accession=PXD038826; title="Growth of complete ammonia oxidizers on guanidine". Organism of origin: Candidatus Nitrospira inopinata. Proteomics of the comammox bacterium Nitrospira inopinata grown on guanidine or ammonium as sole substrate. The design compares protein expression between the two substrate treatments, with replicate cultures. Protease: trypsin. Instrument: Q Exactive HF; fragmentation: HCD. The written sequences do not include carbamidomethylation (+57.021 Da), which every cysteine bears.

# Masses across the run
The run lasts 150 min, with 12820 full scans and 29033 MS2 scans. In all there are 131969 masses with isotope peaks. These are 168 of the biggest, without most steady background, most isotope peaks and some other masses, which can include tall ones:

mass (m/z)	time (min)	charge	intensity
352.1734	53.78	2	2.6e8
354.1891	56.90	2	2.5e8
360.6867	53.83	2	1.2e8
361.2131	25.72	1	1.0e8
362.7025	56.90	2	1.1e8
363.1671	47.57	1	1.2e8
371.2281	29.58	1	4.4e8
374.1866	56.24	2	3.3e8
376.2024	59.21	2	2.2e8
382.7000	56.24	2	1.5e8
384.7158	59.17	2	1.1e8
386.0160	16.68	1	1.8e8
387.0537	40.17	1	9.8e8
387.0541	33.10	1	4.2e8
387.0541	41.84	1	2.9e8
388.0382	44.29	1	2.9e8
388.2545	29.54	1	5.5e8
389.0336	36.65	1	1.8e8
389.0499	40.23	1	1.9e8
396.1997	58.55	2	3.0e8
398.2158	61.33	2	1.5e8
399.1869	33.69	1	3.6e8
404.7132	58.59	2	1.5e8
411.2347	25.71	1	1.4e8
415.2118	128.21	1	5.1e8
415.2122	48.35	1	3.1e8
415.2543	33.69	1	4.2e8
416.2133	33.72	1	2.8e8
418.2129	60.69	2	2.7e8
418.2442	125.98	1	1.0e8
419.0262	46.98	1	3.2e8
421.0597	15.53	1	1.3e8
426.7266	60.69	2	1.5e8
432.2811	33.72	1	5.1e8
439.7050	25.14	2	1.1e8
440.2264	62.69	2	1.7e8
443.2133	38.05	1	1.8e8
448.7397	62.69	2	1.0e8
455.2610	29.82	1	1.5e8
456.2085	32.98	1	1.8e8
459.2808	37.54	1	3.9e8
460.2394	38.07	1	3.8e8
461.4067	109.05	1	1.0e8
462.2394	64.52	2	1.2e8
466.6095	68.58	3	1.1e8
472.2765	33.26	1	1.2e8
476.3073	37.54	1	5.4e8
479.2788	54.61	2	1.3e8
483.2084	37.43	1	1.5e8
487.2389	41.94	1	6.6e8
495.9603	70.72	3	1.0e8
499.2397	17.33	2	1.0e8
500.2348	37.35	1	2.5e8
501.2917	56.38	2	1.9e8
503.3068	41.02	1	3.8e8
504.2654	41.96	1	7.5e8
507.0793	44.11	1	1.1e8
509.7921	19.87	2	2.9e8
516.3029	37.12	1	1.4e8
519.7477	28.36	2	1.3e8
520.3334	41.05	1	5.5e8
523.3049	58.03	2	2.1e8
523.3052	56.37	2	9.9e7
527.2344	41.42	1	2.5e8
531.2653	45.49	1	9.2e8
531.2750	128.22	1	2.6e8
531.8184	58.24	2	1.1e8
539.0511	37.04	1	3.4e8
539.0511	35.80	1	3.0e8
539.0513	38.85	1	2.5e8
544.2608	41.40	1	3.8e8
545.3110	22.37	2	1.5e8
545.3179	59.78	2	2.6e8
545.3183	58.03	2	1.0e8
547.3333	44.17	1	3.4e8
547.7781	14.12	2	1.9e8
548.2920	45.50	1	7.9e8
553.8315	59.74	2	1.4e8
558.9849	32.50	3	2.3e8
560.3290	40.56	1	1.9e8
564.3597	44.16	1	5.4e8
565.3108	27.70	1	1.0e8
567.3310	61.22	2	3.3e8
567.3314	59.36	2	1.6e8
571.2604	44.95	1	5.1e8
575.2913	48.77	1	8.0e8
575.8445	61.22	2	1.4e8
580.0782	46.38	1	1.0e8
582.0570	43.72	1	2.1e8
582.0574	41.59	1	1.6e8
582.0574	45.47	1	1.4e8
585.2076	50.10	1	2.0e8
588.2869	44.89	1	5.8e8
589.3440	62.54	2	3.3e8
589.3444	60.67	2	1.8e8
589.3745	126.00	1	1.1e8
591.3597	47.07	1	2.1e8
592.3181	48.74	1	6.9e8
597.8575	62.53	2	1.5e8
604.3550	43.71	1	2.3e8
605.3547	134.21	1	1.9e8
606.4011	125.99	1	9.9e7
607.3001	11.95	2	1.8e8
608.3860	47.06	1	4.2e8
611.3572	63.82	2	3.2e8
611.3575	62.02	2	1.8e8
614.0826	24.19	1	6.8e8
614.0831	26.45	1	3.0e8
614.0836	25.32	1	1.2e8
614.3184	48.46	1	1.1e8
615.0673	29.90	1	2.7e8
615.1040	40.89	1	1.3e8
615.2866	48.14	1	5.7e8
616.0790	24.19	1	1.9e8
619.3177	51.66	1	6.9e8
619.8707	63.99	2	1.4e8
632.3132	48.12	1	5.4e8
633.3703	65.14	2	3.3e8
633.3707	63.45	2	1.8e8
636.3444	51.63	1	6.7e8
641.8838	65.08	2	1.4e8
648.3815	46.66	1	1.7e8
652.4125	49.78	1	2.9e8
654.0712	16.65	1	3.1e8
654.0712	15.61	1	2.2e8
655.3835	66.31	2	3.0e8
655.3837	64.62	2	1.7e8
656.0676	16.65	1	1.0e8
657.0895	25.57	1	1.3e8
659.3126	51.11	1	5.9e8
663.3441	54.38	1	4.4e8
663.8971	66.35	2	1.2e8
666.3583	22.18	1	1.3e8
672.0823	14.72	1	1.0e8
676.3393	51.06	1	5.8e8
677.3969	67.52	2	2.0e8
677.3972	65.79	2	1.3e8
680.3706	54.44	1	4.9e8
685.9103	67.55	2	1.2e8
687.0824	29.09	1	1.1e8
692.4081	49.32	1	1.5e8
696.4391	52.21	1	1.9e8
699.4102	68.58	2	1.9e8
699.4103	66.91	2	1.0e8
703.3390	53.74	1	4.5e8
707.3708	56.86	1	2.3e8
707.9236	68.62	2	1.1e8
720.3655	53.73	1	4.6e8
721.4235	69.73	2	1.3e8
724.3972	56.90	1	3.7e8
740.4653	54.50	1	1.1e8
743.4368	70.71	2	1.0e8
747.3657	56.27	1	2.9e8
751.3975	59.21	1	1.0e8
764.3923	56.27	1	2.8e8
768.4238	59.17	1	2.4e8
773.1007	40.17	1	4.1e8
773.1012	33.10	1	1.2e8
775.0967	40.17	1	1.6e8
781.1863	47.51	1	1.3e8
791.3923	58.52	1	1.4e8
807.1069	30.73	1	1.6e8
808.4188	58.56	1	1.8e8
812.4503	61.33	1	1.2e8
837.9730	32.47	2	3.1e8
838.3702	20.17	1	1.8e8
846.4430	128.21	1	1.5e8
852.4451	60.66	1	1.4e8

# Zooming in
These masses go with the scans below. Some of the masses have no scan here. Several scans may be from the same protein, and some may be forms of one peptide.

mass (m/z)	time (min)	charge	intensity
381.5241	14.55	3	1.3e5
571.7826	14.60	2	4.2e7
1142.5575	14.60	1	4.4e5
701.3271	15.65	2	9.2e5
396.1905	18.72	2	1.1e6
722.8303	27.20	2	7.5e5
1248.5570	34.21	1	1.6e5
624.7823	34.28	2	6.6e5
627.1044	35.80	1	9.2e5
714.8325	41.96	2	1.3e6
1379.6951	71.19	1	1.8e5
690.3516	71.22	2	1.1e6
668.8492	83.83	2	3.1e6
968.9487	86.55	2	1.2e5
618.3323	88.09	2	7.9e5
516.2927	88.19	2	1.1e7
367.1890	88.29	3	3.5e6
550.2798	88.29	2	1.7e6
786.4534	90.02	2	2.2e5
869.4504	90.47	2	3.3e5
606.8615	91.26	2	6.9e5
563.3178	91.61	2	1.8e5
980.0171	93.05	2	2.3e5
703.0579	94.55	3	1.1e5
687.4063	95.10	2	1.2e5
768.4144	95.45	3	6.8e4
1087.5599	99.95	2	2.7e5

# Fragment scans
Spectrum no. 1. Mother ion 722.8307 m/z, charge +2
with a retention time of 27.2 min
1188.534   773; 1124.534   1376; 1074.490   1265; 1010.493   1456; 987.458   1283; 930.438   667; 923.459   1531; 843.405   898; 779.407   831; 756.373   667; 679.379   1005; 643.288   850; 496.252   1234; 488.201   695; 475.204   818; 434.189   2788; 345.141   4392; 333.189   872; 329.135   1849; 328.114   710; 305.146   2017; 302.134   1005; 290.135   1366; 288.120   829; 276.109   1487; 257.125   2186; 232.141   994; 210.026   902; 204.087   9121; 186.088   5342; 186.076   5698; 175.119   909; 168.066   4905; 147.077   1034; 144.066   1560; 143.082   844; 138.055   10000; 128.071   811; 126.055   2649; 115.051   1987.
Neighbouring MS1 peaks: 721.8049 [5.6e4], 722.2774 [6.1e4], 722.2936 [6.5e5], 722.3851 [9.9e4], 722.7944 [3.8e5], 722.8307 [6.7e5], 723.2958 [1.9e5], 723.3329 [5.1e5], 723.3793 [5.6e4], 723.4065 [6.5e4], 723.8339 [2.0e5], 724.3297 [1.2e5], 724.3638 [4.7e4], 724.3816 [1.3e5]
Fragment matches:
175.119 y1 +R
232.141 y2 +G
333.189 y3 +T
496.252 y4 +Y
643.288 y5 +M[Oxidation]
756.373 y6 +L
843.405 y7 +S
930.438 y8 +S
987.458 y9 +G
1074.490 y10 +S
1188.534 y11 +N
115.051 b1 +[Carbamyl]-A
186.088 b2 +A
257.125 b3 +A
779.407 y7-CH4SO
923.459 y9-CH4SO
1010.493 y10-CH4SO
1124.534 y11-CH4SO
Peptide candidates:
1) [Carbamyl]-AAANSGSSLM[Oxidation]YTGR, 0.85
Source protein: Short chain amide porin (NITINOP_3364, A0A0S4KWX2, Candidatus Nitrospira)

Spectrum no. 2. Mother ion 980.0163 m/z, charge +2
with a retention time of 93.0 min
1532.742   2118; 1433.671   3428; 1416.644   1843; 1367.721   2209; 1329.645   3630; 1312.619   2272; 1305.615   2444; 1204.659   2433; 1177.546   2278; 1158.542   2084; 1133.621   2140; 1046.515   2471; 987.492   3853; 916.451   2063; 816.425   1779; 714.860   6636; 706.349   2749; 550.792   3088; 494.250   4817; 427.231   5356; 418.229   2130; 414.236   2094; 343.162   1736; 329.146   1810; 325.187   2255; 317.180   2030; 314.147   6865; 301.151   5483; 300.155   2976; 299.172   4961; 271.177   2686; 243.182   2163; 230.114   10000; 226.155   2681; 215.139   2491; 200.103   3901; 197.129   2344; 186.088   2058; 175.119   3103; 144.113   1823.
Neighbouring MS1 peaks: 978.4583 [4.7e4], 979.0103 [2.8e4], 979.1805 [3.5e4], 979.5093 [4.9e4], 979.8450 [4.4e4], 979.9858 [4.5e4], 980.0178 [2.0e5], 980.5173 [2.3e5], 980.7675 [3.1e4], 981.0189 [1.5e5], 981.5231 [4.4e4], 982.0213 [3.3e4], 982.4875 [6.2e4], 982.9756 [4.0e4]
Fragment matches:
317.180 y3 +QAV
418.229 y4 +T
271.177 b2 +K[Carbamyl]V
916.451 b8
987.492 b9 +A
494.250 b9^2
550.792 b10^2 +L
1329.645 b12 +DN
714.860 b13^2 +V
299.172 y3-H2O
300.155 y3-NH3
1312.619 b12-NH3
706.349 b13-NH3^2
144.113 a1
243.182 a2
301.151 int. TQA
329.146 int. DNV
343.162 int. LDN
414.236 int. LTQA
Peptide candidates:
1) K[Carbamyl]VGPNTFEALDNVLTQAV, 0.35
2) [Carbamyl]-KVGPNTFEALDNVLTQAV, 0.05
Source protein: HTH HARE-type domain-containing protein (NITINOP_1447, A0A0S4KVF8, Candidatus Nitrospira), if the peptide is right

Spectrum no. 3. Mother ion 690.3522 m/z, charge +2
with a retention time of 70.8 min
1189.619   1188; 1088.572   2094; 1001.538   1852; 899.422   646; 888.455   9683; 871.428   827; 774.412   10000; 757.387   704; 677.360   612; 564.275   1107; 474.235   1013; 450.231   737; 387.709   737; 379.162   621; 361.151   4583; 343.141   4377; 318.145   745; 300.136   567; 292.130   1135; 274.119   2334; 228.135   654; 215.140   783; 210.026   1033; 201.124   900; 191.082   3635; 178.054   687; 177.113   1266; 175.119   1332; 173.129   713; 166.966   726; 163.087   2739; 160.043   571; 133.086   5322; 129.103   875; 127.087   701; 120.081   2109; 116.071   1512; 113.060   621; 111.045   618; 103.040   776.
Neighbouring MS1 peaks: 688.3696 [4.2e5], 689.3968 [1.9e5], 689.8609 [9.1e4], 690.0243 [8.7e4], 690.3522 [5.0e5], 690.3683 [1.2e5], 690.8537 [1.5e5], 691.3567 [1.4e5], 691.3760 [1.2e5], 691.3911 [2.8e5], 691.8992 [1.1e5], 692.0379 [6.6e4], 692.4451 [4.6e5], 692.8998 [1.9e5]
Fragment matches:
175.119 y1 +R
450.231 y4 +SST
564.275 y5 +N
677.360 y6 +L
774.412 y7 +P
387.709 y7^2
888.455 y8 +N
1001.538 y9 +I
1088.572 y10 +S
1189.619 y11 +T
191.082 b1 +[Carbamyl]-F
292.130 b2 +T
379.162 b3 +S
757.387 y7-NH3
871.428 y8-NH3
274.119 b2-H2O
361.151 b3-H2O
474.235 b4-H2O
163.087 a1
173.129 int. SI-CO
201.124 int. SI
228.135 int. IN
120.081 Imm-F
Peptide candidates:
1) [Carbamyl]-FTSINPLNSSTR, 0.90
Source protein: Short chain amide porin (NITINOP_3364, A0A0S4KWX2, Candidatus Nitrospira)

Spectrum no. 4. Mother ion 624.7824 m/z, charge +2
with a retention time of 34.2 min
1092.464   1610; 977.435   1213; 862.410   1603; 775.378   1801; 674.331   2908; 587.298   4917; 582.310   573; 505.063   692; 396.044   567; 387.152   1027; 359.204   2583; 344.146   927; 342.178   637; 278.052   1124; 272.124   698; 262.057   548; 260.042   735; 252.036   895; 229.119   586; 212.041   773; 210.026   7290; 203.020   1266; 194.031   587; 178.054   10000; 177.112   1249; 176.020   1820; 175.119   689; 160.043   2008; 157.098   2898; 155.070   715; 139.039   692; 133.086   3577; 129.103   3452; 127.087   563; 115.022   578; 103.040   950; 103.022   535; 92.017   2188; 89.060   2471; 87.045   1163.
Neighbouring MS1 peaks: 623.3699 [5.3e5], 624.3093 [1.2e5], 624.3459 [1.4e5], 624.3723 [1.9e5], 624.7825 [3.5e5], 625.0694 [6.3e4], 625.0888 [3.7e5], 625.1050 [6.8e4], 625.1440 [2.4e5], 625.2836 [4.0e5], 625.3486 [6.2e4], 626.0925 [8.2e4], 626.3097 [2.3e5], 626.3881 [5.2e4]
Fragment matches:
175.119 y1 +R
359.204 y3 +PS
587.298 y5 +PM
674.331 y6 +S
775.378 y7 +T
862.410 y8 +S
977.435 y9 +D
1092.464 y10 +D
157.098 b1 +[Carbamyl]-L
272.124 b2 +D
387.152 b3 +D
342.178 y3-NH3
129.103 a1
Peptide candidates:
1) [Carbamyl]-LDDSTSPMPSR, 0.85
Source protein: Cytochrome c-type biogenesis protein CcmI (ccmI, A0A0S4KKW9, Candidatus Nitrospira)

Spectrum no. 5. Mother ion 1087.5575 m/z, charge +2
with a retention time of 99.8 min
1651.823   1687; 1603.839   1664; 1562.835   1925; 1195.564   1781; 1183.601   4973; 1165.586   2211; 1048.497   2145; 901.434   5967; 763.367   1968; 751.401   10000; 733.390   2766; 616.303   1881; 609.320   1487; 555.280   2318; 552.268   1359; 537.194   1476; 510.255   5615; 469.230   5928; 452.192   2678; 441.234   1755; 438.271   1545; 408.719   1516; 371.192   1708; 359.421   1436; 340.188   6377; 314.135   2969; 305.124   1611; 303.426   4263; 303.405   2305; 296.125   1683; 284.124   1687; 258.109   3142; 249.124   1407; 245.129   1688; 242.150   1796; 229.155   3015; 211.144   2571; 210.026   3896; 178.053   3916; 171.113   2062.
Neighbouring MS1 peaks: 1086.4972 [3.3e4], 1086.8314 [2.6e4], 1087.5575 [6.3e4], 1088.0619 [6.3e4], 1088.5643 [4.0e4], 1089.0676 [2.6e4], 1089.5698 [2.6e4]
Fragment matches:
229.155 y2 +LP
171.113 b2 +VA
242.150 b3 +A
555.280 b6 +PDT
751.401 b8 +PV
1183.601 b12
1651.823 b16
211.144 y2-H2O
763.367 y6-H2O
733.390 b8-H2O
1165.586 b12-H2O
284.124 int. APD
296.125 int. PDT-H2O
314.135 int. PDT
340.188 int. PLE
441.234 int. TPLE
469.230 int. PLEE
510.255 int. PDTPV
Peptide candidates:
1) VAAPDTPVPFSTPLEEFFLP, 0.90
Source protein: Putative Pyruvate dehydrogenase E1 component, subunit beta (NITINOP_0948, A0A0S4KN95, Candidatus Nitrospira)

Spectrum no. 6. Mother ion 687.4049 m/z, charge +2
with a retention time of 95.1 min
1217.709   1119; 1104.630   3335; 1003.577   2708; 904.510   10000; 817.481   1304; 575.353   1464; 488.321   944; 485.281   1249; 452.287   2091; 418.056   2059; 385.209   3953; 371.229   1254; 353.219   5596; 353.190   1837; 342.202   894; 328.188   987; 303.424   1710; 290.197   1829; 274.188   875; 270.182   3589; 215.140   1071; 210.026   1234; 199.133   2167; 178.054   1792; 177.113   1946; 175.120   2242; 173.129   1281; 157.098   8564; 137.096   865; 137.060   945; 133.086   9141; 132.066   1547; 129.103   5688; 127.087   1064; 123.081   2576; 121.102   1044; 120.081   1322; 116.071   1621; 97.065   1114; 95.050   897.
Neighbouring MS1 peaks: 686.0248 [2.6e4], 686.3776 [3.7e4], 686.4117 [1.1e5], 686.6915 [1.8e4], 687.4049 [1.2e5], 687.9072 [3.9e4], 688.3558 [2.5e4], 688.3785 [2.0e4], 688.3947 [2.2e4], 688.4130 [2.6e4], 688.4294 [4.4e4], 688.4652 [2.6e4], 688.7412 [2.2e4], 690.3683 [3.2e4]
Fragment matches:
175.120 y1 +R
274.188 y2 +V
488.321 y4 +TL
575.353 y5 +S
817.481 y7 +EL
904.510 y8 +S
1003.577 y9 +V
1104.630 y10 +T
1217.709 y11 +L
157.098 b1 +[Carbamyl]-I
270.182 b2 +L
371.229 b3 +T
353.219 b3-H2O
452.287 b4-H2O
129.103 a1
215.140 int. LT
Peptide candidates:
1) [Carbamyl]-ILTVSELSTLVR, 0.90
Source protein: Exodeoxyribonuclease 7 large subunit (xseA, A0A0S4KT67, Candidatus Nitrospira)

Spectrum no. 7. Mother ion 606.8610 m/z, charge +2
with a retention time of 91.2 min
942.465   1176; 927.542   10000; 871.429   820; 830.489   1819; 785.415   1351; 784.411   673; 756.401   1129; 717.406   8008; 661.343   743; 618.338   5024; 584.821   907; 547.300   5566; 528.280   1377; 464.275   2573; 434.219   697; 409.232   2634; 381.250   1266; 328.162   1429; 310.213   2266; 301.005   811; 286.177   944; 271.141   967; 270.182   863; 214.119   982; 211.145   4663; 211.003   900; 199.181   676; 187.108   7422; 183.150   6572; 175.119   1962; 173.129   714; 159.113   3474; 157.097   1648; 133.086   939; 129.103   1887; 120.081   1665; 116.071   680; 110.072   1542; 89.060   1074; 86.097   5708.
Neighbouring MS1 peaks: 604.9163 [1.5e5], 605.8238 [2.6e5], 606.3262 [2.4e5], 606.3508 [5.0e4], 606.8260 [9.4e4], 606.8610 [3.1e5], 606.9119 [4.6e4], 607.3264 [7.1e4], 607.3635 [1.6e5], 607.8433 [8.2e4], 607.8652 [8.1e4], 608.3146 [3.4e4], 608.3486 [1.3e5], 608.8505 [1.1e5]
Fragment matches:
175.119 y1 +R
547.300 y5
618.338 y6 +A
717.406 y7 +V
830.489 y8 +I
927.542 y9 +P
464.275 y9^2
187.108 b2 +SV
286.177 b3 +V
159.113 a2
183.150 int. PI-CO
211.145 int. PI
310.213 int. VPI
381.250 int. PIVA
86.097 Imm-L/I
120.081 Imm-F
Peptide candidates:
1) SVVPIVAPFAGR, 0.99
Source protein: Putative Heavy metal efflux system, membrane fusion protein (NITINOP_2329, A0A0S4KTE6, Candidatus Nitrospira)

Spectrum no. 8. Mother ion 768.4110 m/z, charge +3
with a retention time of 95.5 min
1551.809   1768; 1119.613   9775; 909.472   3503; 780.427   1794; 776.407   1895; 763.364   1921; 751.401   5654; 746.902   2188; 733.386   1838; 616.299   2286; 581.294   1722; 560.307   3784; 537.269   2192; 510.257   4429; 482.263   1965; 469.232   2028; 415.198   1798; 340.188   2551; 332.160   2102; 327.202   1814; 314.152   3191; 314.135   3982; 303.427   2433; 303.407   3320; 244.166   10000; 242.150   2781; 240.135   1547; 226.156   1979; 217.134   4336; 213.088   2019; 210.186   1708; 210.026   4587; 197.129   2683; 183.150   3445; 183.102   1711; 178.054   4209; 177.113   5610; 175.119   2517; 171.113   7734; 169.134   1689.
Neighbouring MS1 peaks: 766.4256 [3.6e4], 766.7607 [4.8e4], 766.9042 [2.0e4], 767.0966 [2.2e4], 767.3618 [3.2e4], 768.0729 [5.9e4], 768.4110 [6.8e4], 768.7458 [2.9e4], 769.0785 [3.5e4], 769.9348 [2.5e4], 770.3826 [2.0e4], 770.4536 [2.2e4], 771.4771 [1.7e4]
Fragment matches:
244.166 y2 +PK
780.427 y6
909.472 y7 +E
1119.613 y9 +PL
560.307 y9^2
1551.809 y13
776.407 y13^2
171.113 b2 +VA
242.150 b3 +A
751.401 b8
226.156 y2-H2O
537.269 b6-H2O
733.386 b8-H2O
169.134 int. PV-CO
197.129 int. PV
213.088 int. PD
240.135 int. AAP
314.135 int. PDT
314.152 int. PFS-H2O
332.160 int. PFS
340.188 int. PLE
469.232 int. PLEE
510.257 int. PDTPV
616.299 int. PLEEF
763.364 int. PLEEFF
Peptide candidates:
1) VAAPDTPVPFSTPLEEFFLPK at M+1, 0.90
Source protein: Putative Pyruvate dehydrogenase E1 component, subunit beta (NITINOP_0948, A0A0S4KN95, Candidatus Nitrospira)

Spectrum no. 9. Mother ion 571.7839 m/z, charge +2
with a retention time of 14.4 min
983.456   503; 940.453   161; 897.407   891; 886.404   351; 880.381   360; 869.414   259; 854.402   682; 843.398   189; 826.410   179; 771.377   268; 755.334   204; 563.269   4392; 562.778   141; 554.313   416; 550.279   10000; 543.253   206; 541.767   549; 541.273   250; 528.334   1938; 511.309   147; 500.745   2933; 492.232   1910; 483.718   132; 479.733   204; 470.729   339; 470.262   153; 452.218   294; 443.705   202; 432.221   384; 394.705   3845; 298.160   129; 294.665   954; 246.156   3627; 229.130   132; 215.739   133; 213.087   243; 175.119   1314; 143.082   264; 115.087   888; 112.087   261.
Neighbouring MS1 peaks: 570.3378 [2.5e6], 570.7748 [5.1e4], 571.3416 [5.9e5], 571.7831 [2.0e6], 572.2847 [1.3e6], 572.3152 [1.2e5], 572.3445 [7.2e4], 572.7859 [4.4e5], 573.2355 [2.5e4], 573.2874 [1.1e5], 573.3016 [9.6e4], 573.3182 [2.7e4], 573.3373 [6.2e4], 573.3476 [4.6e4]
Fragment matches:
175.119 y1 +R
246.156 y2 +A
432.221 y4 +GE
294.665 y5^2 +R
394.705 y7^2 +AE
452.218 y8^2 +D
500.745 y9^2 +P
143.082 b1 +[Carbamyl]-V
897.407 b8
229.130 y2-NH3
771.377 y7-NH3
886.404 y8-NH3
443.705 y8-NH3^2
983.456 y9-NH3
492.232 y9-NH3^2
880.381 b8-NH3
115.087 a1
869.414 a8
562.778 p-H2O^2
563.269 p-NH3^2
213.087 int. PD
112.087 Imm-R-NH3
Peptide candidates:
1) [Carbamyl]-VPDAERGEAR, 0.90
Source protein: Cytochrome c domain-containing protein (NITINOP_3148, A0A0S4KY46, Candidatus Nitrospira)

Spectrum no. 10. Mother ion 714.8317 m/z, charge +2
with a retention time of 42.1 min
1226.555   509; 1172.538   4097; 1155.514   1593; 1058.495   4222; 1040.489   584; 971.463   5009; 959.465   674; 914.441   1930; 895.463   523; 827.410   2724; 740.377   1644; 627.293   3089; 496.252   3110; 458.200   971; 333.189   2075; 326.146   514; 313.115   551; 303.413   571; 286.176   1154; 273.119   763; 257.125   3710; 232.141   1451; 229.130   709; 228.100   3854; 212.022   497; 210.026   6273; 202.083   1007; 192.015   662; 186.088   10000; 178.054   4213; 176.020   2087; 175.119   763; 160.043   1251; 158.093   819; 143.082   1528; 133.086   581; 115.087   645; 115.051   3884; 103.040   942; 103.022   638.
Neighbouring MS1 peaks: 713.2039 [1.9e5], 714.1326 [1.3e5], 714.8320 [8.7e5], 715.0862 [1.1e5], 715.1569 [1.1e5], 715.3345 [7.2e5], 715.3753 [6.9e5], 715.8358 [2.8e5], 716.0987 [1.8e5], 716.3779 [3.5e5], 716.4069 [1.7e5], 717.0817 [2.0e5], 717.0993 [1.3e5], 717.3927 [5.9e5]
Compared with scan 1, this peptide measures about 16.00 Da lighter. Recurring here: scan 1's b1, b2, b3, y1, y2, y3 and y4. Shifted by that mass: that scan's y5 to 627.293, y6 to 740.377, y7 to 827.410, y8 to 914.441, y9 to 971.463.
Fragment matches:
175.119 y1 +R
232.141 y2 +G
333.189 y3 +T
496.252 y4 +Y
627.293 y5 +M
740.377 y6 +L
827.410 y7 +S
914.441 y8 +S
971.463 y9 +G
1058.495 y10 +S
1172.538 y11 +N
115.051 b1 +[Carbamyl]-A
186.088 b2 +A
257.125 b3 +A
458.200 b5 +NS
1040.489 y10-H2O
1155.514 y11-NH3
1226.555 y12-NH3
158.093 a2
229.130 a3
115.087 int. AA-CO
143.082 int. AA
202.083 int. NS
273.119 int. ANS
Peptide candidates:
1) [Carbamyl]-AAANSGSSLMYTGR, 0.90
Source protein: Short chain amide porin (NITINOP_3364, A0A0S4KWX2, Candidatus Nitrospira)

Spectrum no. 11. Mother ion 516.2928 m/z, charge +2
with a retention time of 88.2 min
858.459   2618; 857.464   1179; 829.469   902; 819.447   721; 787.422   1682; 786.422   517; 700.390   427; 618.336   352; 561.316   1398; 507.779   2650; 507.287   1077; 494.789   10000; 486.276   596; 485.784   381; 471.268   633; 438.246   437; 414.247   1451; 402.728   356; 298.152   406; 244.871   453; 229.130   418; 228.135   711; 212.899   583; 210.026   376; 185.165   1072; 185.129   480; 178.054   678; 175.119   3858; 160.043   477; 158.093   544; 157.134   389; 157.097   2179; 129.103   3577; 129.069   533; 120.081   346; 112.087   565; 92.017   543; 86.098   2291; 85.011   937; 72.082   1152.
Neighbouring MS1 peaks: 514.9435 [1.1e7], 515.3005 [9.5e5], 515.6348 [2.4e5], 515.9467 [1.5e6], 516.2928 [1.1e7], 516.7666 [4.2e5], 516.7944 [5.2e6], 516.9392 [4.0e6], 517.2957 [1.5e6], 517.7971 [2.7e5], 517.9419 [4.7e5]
Fragment matches:
175.119 y1 +R
561.316 y5
618.336 y6 +G
438.246 y9^2 +VGT
414.247 b4
471.268 b5 +G
786.422 b8 +MIA
857.464 b9 +A
158.093 y1-NH3
229.130 y2-NH3
858.459 y9-NH3
829.469 a9
507.287 p-H2O^2
507.779 p-NH3^2
129.103 int. VG-CO
157.097 int. VG
157.134 int. IA-CO
185.129 int. IA
72.082 Imm-V
86.098 Imm-L/I
112.087 Imm-R-NH3
Peptide candidates:
1) RVGTGMIAAR, 0.65
Source protein: Putative BioH protein (NITINOP_1693, A0A0S4KQG0, Candidatus Nitrospira), if the peptide is right

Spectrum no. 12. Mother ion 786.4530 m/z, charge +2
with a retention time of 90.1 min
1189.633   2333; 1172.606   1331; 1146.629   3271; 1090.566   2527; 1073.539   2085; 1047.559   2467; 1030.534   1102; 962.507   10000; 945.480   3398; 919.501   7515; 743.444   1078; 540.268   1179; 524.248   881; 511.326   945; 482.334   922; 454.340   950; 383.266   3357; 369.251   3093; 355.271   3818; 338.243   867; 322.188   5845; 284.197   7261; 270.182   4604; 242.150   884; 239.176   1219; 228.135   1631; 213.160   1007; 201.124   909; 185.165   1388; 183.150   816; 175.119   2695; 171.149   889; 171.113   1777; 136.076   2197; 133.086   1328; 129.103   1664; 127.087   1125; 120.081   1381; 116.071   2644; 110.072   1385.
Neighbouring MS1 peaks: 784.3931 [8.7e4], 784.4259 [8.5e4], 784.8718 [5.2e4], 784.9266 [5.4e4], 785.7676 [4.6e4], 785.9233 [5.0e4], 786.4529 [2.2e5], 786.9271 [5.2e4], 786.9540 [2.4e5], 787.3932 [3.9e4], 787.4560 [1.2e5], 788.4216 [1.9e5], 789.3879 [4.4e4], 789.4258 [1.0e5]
Fragment matches:
175.119 y1 +R
322.188 y2 +F
524.248 y4 +SD
962.507 y8
1090.566 y9 +Q
1189.633 y10 +V
171.113 b2 +IG
284.197 b3 +L
383.266 b4 +V
482.334 b5 +V
945.480 y8-NH3
1073.539 y9-NH3
1172.606 y10-NH3
355.271 a4
454.340 a5
185.165 int. LV-CO
213.160 int. LV
228.135 int. VQ
270.182 int. GLV
369.251 int. GLVV
120.081 Imm-F
Peptide candidates:
1) IGLVVQPVAK[Carbamyl]SDFR, 0.85
Source protein: Putative Heavy metal efflux system, membrane fusion protein (NITINOP_2329, A0A0S4KTE6, Candidatus Nitrospira)

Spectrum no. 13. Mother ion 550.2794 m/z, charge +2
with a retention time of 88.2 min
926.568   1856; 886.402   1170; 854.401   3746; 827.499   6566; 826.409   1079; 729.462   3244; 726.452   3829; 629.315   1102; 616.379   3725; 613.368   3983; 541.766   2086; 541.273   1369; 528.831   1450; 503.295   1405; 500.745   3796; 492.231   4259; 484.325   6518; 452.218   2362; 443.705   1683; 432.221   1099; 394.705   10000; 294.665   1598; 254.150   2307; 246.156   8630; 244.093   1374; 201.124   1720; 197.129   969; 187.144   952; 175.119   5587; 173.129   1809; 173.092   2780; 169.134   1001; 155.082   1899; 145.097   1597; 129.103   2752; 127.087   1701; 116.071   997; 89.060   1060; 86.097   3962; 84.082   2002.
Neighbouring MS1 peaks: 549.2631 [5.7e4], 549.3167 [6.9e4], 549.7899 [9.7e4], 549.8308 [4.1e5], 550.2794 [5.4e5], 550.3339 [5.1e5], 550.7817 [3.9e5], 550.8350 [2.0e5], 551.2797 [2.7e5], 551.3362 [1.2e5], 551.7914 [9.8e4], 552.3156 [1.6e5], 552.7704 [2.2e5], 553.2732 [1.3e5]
Compared with scan 9, the neutral mass is about 43.01 Da lighter. Shared peaks include that scan's y1, y2, y4, y5^2, y7^2, y8^2 and y9^2. Moved by the same mass: that scan's b8 to 854.401.
Fragment matches:
175.119 y1 +R
246.156 y2 +A
432.221 y4 +GE
294.665 y5^2 +R
394.705 y7^2 +AE
452.218 y8^2 +D
500.745 y9^2 +P
197.129 b2 +VP
854.401 b8
886.402 y8-NH3
443.705 y8-NH3^2
492.231 y9-NH3^2
169.134 a2
826.409 a8
541.273 p-H2O^2
541.766 p-NH3^2
Peptide candidates:
1) VPDAERGEAR, 0.99
Source protein: Cytochrome c domain-containing protein (NITINOP_3148, A0A0S4KY46, Candidatus Nitrospira)

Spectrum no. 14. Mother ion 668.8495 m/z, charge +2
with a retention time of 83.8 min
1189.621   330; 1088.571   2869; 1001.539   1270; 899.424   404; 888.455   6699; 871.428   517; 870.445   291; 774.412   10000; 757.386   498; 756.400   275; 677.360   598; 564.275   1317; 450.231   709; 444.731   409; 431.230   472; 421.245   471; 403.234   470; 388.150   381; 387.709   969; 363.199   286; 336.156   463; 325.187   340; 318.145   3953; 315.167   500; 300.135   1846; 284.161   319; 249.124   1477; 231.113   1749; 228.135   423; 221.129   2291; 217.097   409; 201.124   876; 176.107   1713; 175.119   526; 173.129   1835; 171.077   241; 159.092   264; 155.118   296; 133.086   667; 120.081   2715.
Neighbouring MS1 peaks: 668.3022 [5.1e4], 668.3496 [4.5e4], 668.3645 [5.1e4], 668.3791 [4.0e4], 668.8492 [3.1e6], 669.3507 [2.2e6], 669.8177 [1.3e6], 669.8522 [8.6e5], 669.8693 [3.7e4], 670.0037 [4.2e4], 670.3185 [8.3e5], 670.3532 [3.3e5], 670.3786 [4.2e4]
Relative to scan 3, this peptide measures about 43.01 Da lighter. Recurring here: that scan's y5, y6, y7, y7^2, y8, y9, y10 and y11. Moved by the same mass: that scan's b2 to 249.124, b3 to 336.156.
Fragment matches:
175.119 y1 +R
363.199 y3 +ST
450.231 y4 +S
564.275 y5 +N
677.360 y6 +L
774.412 y7 +P
387.709 y7^2
888.455 y8 +N
444.731 y8^2
1001.539 y9 +I
1088.571 y10 +S
1189.621 y11 +T
249.124 b2 +FT
336.156 b3 +S
757.386 y7-NH3
871.428 y8-NH3
231.113 b2-H2O
318.145 b3-H2O
431.230 b4-H2O
756.400 b7-NH3
870.445 b8-NH3
221.129 a2
173.129 int. SI-CO
201.124 int. SI
228.135 int. IN
315.167 int. SIN
325.187 int. INP
120.081 Imm-F
Peptide candidates:
1) FTSINPLNSSTR, 0.99
Source protein: Short chain amide porin (NITINOP_3364, A0A0S4KWX2, Candidatus Nitrospira)

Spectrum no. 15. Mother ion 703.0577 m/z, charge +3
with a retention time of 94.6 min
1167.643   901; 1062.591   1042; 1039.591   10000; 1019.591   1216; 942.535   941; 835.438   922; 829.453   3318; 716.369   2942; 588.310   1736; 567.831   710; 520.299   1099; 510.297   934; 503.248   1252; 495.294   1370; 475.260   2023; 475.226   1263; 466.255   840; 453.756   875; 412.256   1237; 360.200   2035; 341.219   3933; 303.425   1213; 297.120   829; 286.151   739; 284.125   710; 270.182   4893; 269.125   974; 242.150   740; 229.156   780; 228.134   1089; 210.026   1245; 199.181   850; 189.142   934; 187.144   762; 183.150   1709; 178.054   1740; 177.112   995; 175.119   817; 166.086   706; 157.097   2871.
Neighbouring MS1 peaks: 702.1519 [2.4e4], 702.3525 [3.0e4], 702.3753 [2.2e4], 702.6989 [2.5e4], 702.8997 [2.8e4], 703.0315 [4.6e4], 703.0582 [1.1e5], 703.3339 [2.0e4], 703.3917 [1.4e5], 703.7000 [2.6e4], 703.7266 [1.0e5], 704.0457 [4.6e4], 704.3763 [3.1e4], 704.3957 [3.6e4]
Fragment matches:
175.119 y1 +R
360.200 y3 +NA
475.226 y4 +D
588.310 y5 +I
716.369 y6 +Q
829.453 y7 +L
942.535 y8 +I
1039.591 y9 +P
520.299 y9^2
1167.643 y10 +Q
157.097 b1 +[Carbamyl]-I
270.182 b2 +I
341.219 b3 +A
412.256 b4 +A
495.294 b5-H2O
242.150 int. LQ
Peptide candidates:
1) [Carbamyl]-IIAATIENAQPILQIDNAR, 0.90
Source protein: Keratin, type I cytoskeletal 16 (KRT16, P08779, Homo sapiens) (or a close relative), a common contaminant

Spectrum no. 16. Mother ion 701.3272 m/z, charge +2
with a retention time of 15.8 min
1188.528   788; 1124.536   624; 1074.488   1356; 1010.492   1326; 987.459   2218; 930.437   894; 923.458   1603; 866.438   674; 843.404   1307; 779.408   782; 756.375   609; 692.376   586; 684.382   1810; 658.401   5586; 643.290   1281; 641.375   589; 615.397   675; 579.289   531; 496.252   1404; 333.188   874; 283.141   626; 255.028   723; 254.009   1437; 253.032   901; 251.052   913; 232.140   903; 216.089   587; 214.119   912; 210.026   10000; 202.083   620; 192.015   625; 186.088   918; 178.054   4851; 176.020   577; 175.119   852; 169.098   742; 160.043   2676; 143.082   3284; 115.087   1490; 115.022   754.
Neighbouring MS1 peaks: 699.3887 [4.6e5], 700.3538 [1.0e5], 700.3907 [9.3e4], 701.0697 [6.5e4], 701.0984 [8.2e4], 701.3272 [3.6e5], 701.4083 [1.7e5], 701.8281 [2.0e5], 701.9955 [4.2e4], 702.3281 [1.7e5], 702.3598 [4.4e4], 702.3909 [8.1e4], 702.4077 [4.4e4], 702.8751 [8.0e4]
Against scan 1, this peptide measures about 43.01 Da lighter. The peaks in common include that scan's y4, y5, y6, y7, y8, y9, y10 and y11. Moved by the same mass: scan 1's b2 to 143.082, b3 to 214.119.
Fragment matches:
175.119 y1 +R
232.140 y2 +G
333.188 y3 +T
496.252 y4 +Y
643.290 y5 +M[Oxidation]
756.375 y6 +L
843.404 y7 +S
930.437 y8 +S
987.459 y9 +G
1074.488 y10 +S
1188.528 y11 +N
143.082 b2 +AA
214.119 b3 +A
579.289 y5-CH4SO
692.376 y6-CH4SO
779.408 y7-CH4SO
866.438 y8-CH4SO
923.458 y9-CH4SO
1010.492 y10-CH4SO
1124.536 y11-CH4SO
115.087 a2
Peptide candidates:
1) AAANSGSSLM[Oxidation]YTGR, 0.99
Source protein: Short chain amide porin (NITINOP_3364, A0A0S4KWX2, Candidatus Nitrospira)

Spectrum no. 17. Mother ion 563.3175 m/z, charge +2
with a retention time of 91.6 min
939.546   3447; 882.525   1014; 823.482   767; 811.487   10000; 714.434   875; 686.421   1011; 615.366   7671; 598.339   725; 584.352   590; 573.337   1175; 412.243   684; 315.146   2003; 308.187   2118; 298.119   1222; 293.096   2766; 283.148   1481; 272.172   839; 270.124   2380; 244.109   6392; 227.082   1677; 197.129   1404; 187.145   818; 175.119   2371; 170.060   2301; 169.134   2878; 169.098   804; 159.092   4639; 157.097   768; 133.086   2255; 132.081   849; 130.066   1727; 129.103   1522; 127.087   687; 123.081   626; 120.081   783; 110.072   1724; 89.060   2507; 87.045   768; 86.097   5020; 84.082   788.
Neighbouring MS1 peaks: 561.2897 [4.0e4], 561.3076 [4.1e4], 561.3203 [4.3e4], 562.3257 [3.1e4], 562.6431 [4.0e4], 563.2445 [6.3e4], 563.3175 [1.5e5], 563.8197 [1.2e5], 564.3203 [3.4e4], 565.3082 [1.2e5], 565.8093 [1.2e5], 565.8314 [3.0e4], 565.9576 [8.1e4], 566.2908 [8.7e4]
Fragment matches:
175.119 y1 +R
615.366 y5
308.187 y5^2
714.434 y6 +V
811.487 y7 +P
882.525 y8 +A
939.546 y9 +G
244.109 b2 +WG
315.146 b3 +A
598.339 y5-NH3
169.098 int. AP
169.134 int. PV-CO
197.129 int. PV
86.097 Imm-L/I
159.092 Imm-W
Peptide candidates:
1) WGAPVPMVIR, 0.99
Source protein: Putative Pyruvate dehydrogenase E1 component, subunit beta (NITINOP_0948, A0A0S4KN95, Candidatus Nitrospira)

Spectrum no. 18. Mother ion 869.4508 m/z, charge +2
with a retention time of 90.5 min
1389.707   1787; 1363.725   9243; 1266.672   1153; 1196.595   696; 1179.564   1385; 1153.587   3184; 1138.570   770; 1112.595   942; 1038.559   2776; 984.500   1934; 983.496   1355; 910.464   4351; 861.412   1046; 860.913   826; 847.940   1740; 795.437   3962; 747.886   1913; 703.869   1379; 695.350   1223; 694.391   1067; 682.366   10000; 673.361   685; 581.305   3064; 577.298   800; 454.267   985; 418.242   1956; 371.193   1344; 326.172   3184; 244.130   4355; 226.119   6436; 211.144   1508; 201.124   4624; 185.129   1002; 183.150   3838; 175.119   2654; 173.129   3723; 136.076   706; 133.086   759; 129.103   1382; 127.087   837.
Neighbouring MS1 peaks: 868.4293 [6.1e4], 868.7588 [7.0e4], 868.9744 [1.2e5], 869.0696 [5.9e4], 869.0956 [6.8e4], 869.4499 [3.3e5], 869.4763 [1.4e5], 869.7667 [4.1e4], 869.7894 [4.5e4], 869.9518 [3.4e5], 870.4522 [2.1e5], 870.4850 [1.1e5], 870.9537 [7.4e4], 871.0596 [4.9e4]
Fragment matches: none made
Peptide candidates: no peptide assigned

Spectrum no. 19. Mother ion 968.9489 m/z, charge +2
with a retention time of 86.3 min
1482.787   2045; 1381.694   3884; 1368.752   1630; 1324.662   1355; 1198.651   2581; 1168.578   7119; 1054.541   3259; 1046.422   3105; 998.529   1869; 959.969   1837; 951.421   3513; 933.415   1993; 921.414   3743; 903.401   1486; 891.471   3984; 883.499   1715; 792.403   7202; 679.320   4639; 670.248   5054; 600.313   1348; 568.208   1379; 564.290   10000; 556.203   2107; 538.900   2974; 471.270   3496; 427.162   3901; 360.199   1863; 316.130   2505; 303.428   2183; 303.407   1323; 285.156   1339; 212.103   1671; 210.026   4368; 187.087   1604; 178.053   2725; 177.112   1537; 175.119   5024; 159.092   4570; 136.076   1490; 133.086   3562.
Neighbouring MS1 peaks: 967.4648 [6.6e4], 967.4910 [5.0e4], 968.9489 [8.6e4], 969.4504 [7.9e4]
Fragment matches:
175.119 y1 +R
360.199 y3 +NA
564.290 y5 +GF
679.320 y6 +D
792.403 y7 +I
891.471 y8 +V
1054.541 y9 +Y
1168.578 y10 +N
1324.662 y12 +GV
1381.694 y13 +G
427.162 b3 +[Gln->pyro-Glu]-QEW
556.203 b4 +E
670.248 b6 +GG
1046.422 b9 +VNY
316.130 int. EW
136.076 Imm-Y
159.092 Imm-W
Peptide candidates:
1) [Gln->pyro-Glu]-QEWEGGVNYVIDGFNAR, 0.99
Source protein: Short chain amide porin (NITINOP_3364, A0A0S4KWX2, Candidatus Nitrospira)

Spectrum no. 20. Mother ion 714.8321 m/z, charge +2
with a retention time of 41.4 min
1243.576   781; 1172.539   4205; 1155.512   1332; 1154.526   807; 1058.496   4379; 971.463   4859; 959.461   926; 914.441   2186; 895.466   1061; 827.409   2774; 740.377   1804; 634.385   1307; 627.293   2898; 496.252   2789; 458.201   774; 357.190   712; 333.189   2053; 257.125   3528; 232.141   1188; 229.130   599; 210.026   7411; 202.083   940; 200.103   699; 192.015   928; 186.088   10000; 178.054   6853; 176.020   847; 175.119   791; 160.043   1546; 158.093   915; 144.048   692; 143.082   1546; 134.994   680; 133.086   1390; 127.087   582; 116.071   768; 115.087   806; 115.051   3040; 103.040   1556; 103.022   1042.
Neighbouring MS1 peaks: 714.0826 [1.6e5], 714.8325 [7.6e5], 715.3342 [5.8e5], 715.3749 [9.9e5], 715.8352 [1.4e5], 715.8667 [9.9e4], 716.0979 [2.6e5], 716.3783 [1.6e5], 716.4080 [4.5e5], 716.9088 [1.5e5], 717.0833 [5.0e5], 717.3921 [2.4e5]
Same precursor as scan 10. Recurring here: that scan's y4, y5, y6, y7, y8, y9, y10 and y11.
Fragment matches:
175.119 y1 +R
232.141 y2 +G
333.189 y3 +T
496.252 y4 +Y
627.293 y5 +M
740.377 y6 +L
827.409 y7 +S
914.441 y8 +S
971.463 y9 +G
1058.496 y10 +S
1172.539 y11 +N
1243.576 y12 +A
115.051 b1 +[Carbamyl]-A
186.088 b2 +A
257.125 b3 +A
458.201 b5 +NS
1154.526 y11-H2O
1155.512 y11-NH3
158.093 a2
229.130 a3
115.087 int. AA-CO
143.082 int. AA
202.083 int. NS
Peptide candidates:
1) [Carbamyl]-AAANSGSSLMYTGR, 0.90
Source protein: Short chain amide porin (NITINOP_3364, A0A0S4KWX2, Candidatus Nitrospira)

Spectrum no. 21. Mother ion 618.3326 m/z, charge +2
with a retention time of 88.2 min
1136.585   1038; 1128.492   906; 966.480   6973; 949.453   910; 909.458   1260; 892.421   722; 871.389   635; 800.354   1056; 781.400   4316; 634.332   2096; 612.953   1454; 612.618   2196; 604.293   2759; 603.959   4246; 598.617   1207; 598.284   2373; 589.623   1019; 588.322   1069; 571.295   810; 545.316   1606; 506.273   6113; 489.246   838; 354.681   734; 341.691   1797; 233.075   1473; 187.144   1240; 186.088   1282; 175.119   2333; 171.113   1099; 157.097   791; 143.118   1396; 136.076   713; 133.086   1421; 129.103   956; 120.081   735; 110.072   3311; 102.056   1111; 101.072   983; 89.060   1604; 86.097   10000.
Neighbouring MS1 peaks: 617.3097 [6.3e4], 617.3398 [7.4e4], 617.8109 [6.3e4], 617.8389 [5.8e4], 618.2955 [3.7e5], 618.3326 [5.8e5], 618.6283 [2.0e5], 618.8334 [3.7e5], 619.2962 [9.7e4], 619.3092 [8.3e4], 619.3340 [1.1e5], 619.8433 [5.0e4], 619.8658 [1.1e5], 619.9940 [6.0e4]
Fragment matches:
175.119 y1 +R
506.273 y4 +PYA
634.332 y5 +Q
781.400 y6 +F
909.458 y7 +Q
966.480 y8 +G
1136.585 y10 +GI
157.097 b2 +VG
489.246 y4-NH3
949.453 y8-NH3
129.103 a2
143.118 int. GI-CO
171.113 int. GI
186.088 int. GQ
86.097 Imm-L/I
101.072 Imm-Q
120.081 Imm-F
136.076 Imm-Y
Peptide candidates:
1) VGIGQFQPYAR, 0.99
Source protein: Short chain amide porin (NITINOP_3364, A0A0S4KWX2, Candidatus Nitrospira)

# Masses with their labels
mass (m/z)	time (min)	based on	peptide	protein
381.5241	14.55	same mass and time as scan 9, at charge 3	[Carbamyl]-VPDAERGEAR	Cytochrome c domain-containing protein (A0A0S4KY46)
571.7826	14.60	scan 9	[Carbamyl]-VPDAERGEAR	Cytochrome c domain-containing protein (A0A0S4KY46)
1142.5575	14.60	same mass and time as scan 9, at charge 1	[Carbamyl]-VPDAERGEAR	Cytochrome c domain-containing protein (A0A0S4KY46)
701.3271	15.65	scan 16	AAANSGSSLM[Oxidation]YTGR	Short chain amide porin (A0A0S4KWX2)
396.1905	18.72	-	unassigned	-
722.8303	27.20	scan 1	[Carbamyl]-AAANSGSSLM[Oxidation]YTGR	Short chain amide porin (A0A0S4KWX2)
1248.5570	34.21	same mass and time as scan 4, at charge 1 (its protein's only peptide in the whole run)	[Carbamyl]-LDDSTSPMPSR	ccmI (rests on one peptide)
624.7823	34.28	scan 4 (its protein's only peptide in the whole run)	[Carbamyl]-LDDSTSPMPSR	ccmI (rests on one peptide)
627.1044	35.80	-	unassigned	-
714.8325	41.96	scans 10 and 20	[Carbamyl]-AAANSGSSLMYTGR	Short chain amide porin (A0A0S4KWX2)
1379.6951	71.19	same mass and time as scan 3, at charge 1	[Carbamyl]-FTSINPLNSSTR	Short chain amide porin (A0A0S4KWX2)
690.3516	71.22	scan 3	[Carbamyl]-FTSINPLNSSTR	Short chain amide porin (A0A0S4KWX2)
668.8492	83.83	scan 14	FTSINPLNSSTR	Short chain amide porin (A0A0S4KWX2)
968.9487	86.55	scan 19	[Gln->pyro-Glu]-QEWEGGVNYVIDGFNAR	Short chain amide porin (A0A0S4KWX2)
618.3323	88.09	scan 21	VGIGQFQPYAR	Short chain amide porin (A0A0S4KWX2)
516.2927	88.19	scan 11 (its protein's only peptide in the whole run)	RVGTGMIAAR (uncertain)	Putative BioH protein (A0A0S4KQG0), if the peptide is right (rests on one peptide)
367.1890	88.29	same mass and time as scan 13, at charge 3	VPDAERGEAR	Cytochrome c domain-containing protein (A0A0S4KY46)
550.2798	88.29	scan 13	VPDAERGEAR	Cytochrome c domain-containing protein (A0A0S4KY46)
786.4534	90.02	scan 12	IGLVVQPVAK[Carbamyl]SDFR	Putative Heavy metal efflux system, membrane fusion protein (A0A0S4KTE6)
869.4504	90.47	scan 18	unassigned	-
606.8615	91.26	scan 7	SVVPIVAPFAGR	Putative Heavy metal efflux system, membrane fusion protein (A0A0S4KTE6)
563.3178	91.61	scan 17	WGAPVPMVIR	Putative Pyruvate dehydrogenase E1 component, subunit beta (A0A0S4KN95)
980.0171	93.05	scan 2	K[Carbamyl]VGPNTFEALDNVLTQAV (only a guess)	HTH HARE-type domain-containing protein (A0A0S4KVF8), if the peptide is right
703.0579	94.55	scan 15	[Carbamyl]-IIAATIENAQPILQIDNAR	KRT16 of Homo sapiens (or a close relative), a contaminant
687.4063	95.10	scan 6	[Carbamyl]-ILTVSELSTLVR	xseA
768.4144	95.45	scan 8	VAAPDTPVPFSTPLEEFFLPK at M+1	Putative Pyruvate dehydrogenase E1 component, subunit beta (A0A0S4KN95)
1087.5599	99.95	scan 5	VAAPDTPVPFSTPLEEFFLP	Putative Pyruvate dehydrogenase E1 component, subunit beta (A0A0S4KN95)

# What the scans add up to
- Scans 1, 3, 10, 14, 16, 19, 20 and 21: 4 peptides of Short chain amide porin (NITINOP_3364, A0A0S4KWX2, Candidatus Nitrospira). These scans cover residues 211-224 and 348-387 of its 427 residues.
- Scans 5, 8 and 17: 3 peptides of Putative Pyruvate dehydrogenase E1 component, subunit beta (NITINOP_0948, A0A0S4KN95, Candidatus Nitrospira). These scans cover residues 111-120 and 296-316 of its 330 residues.
- Scans 7 and 12: 2 peptides of Putative Heavy metal efflux system, membrane fusion protein (NITINOP_2329, A0A0S4KTE6, Candidatus Nitrospira). These scans cover residues 75-88 and 220-231 of its 414 residues.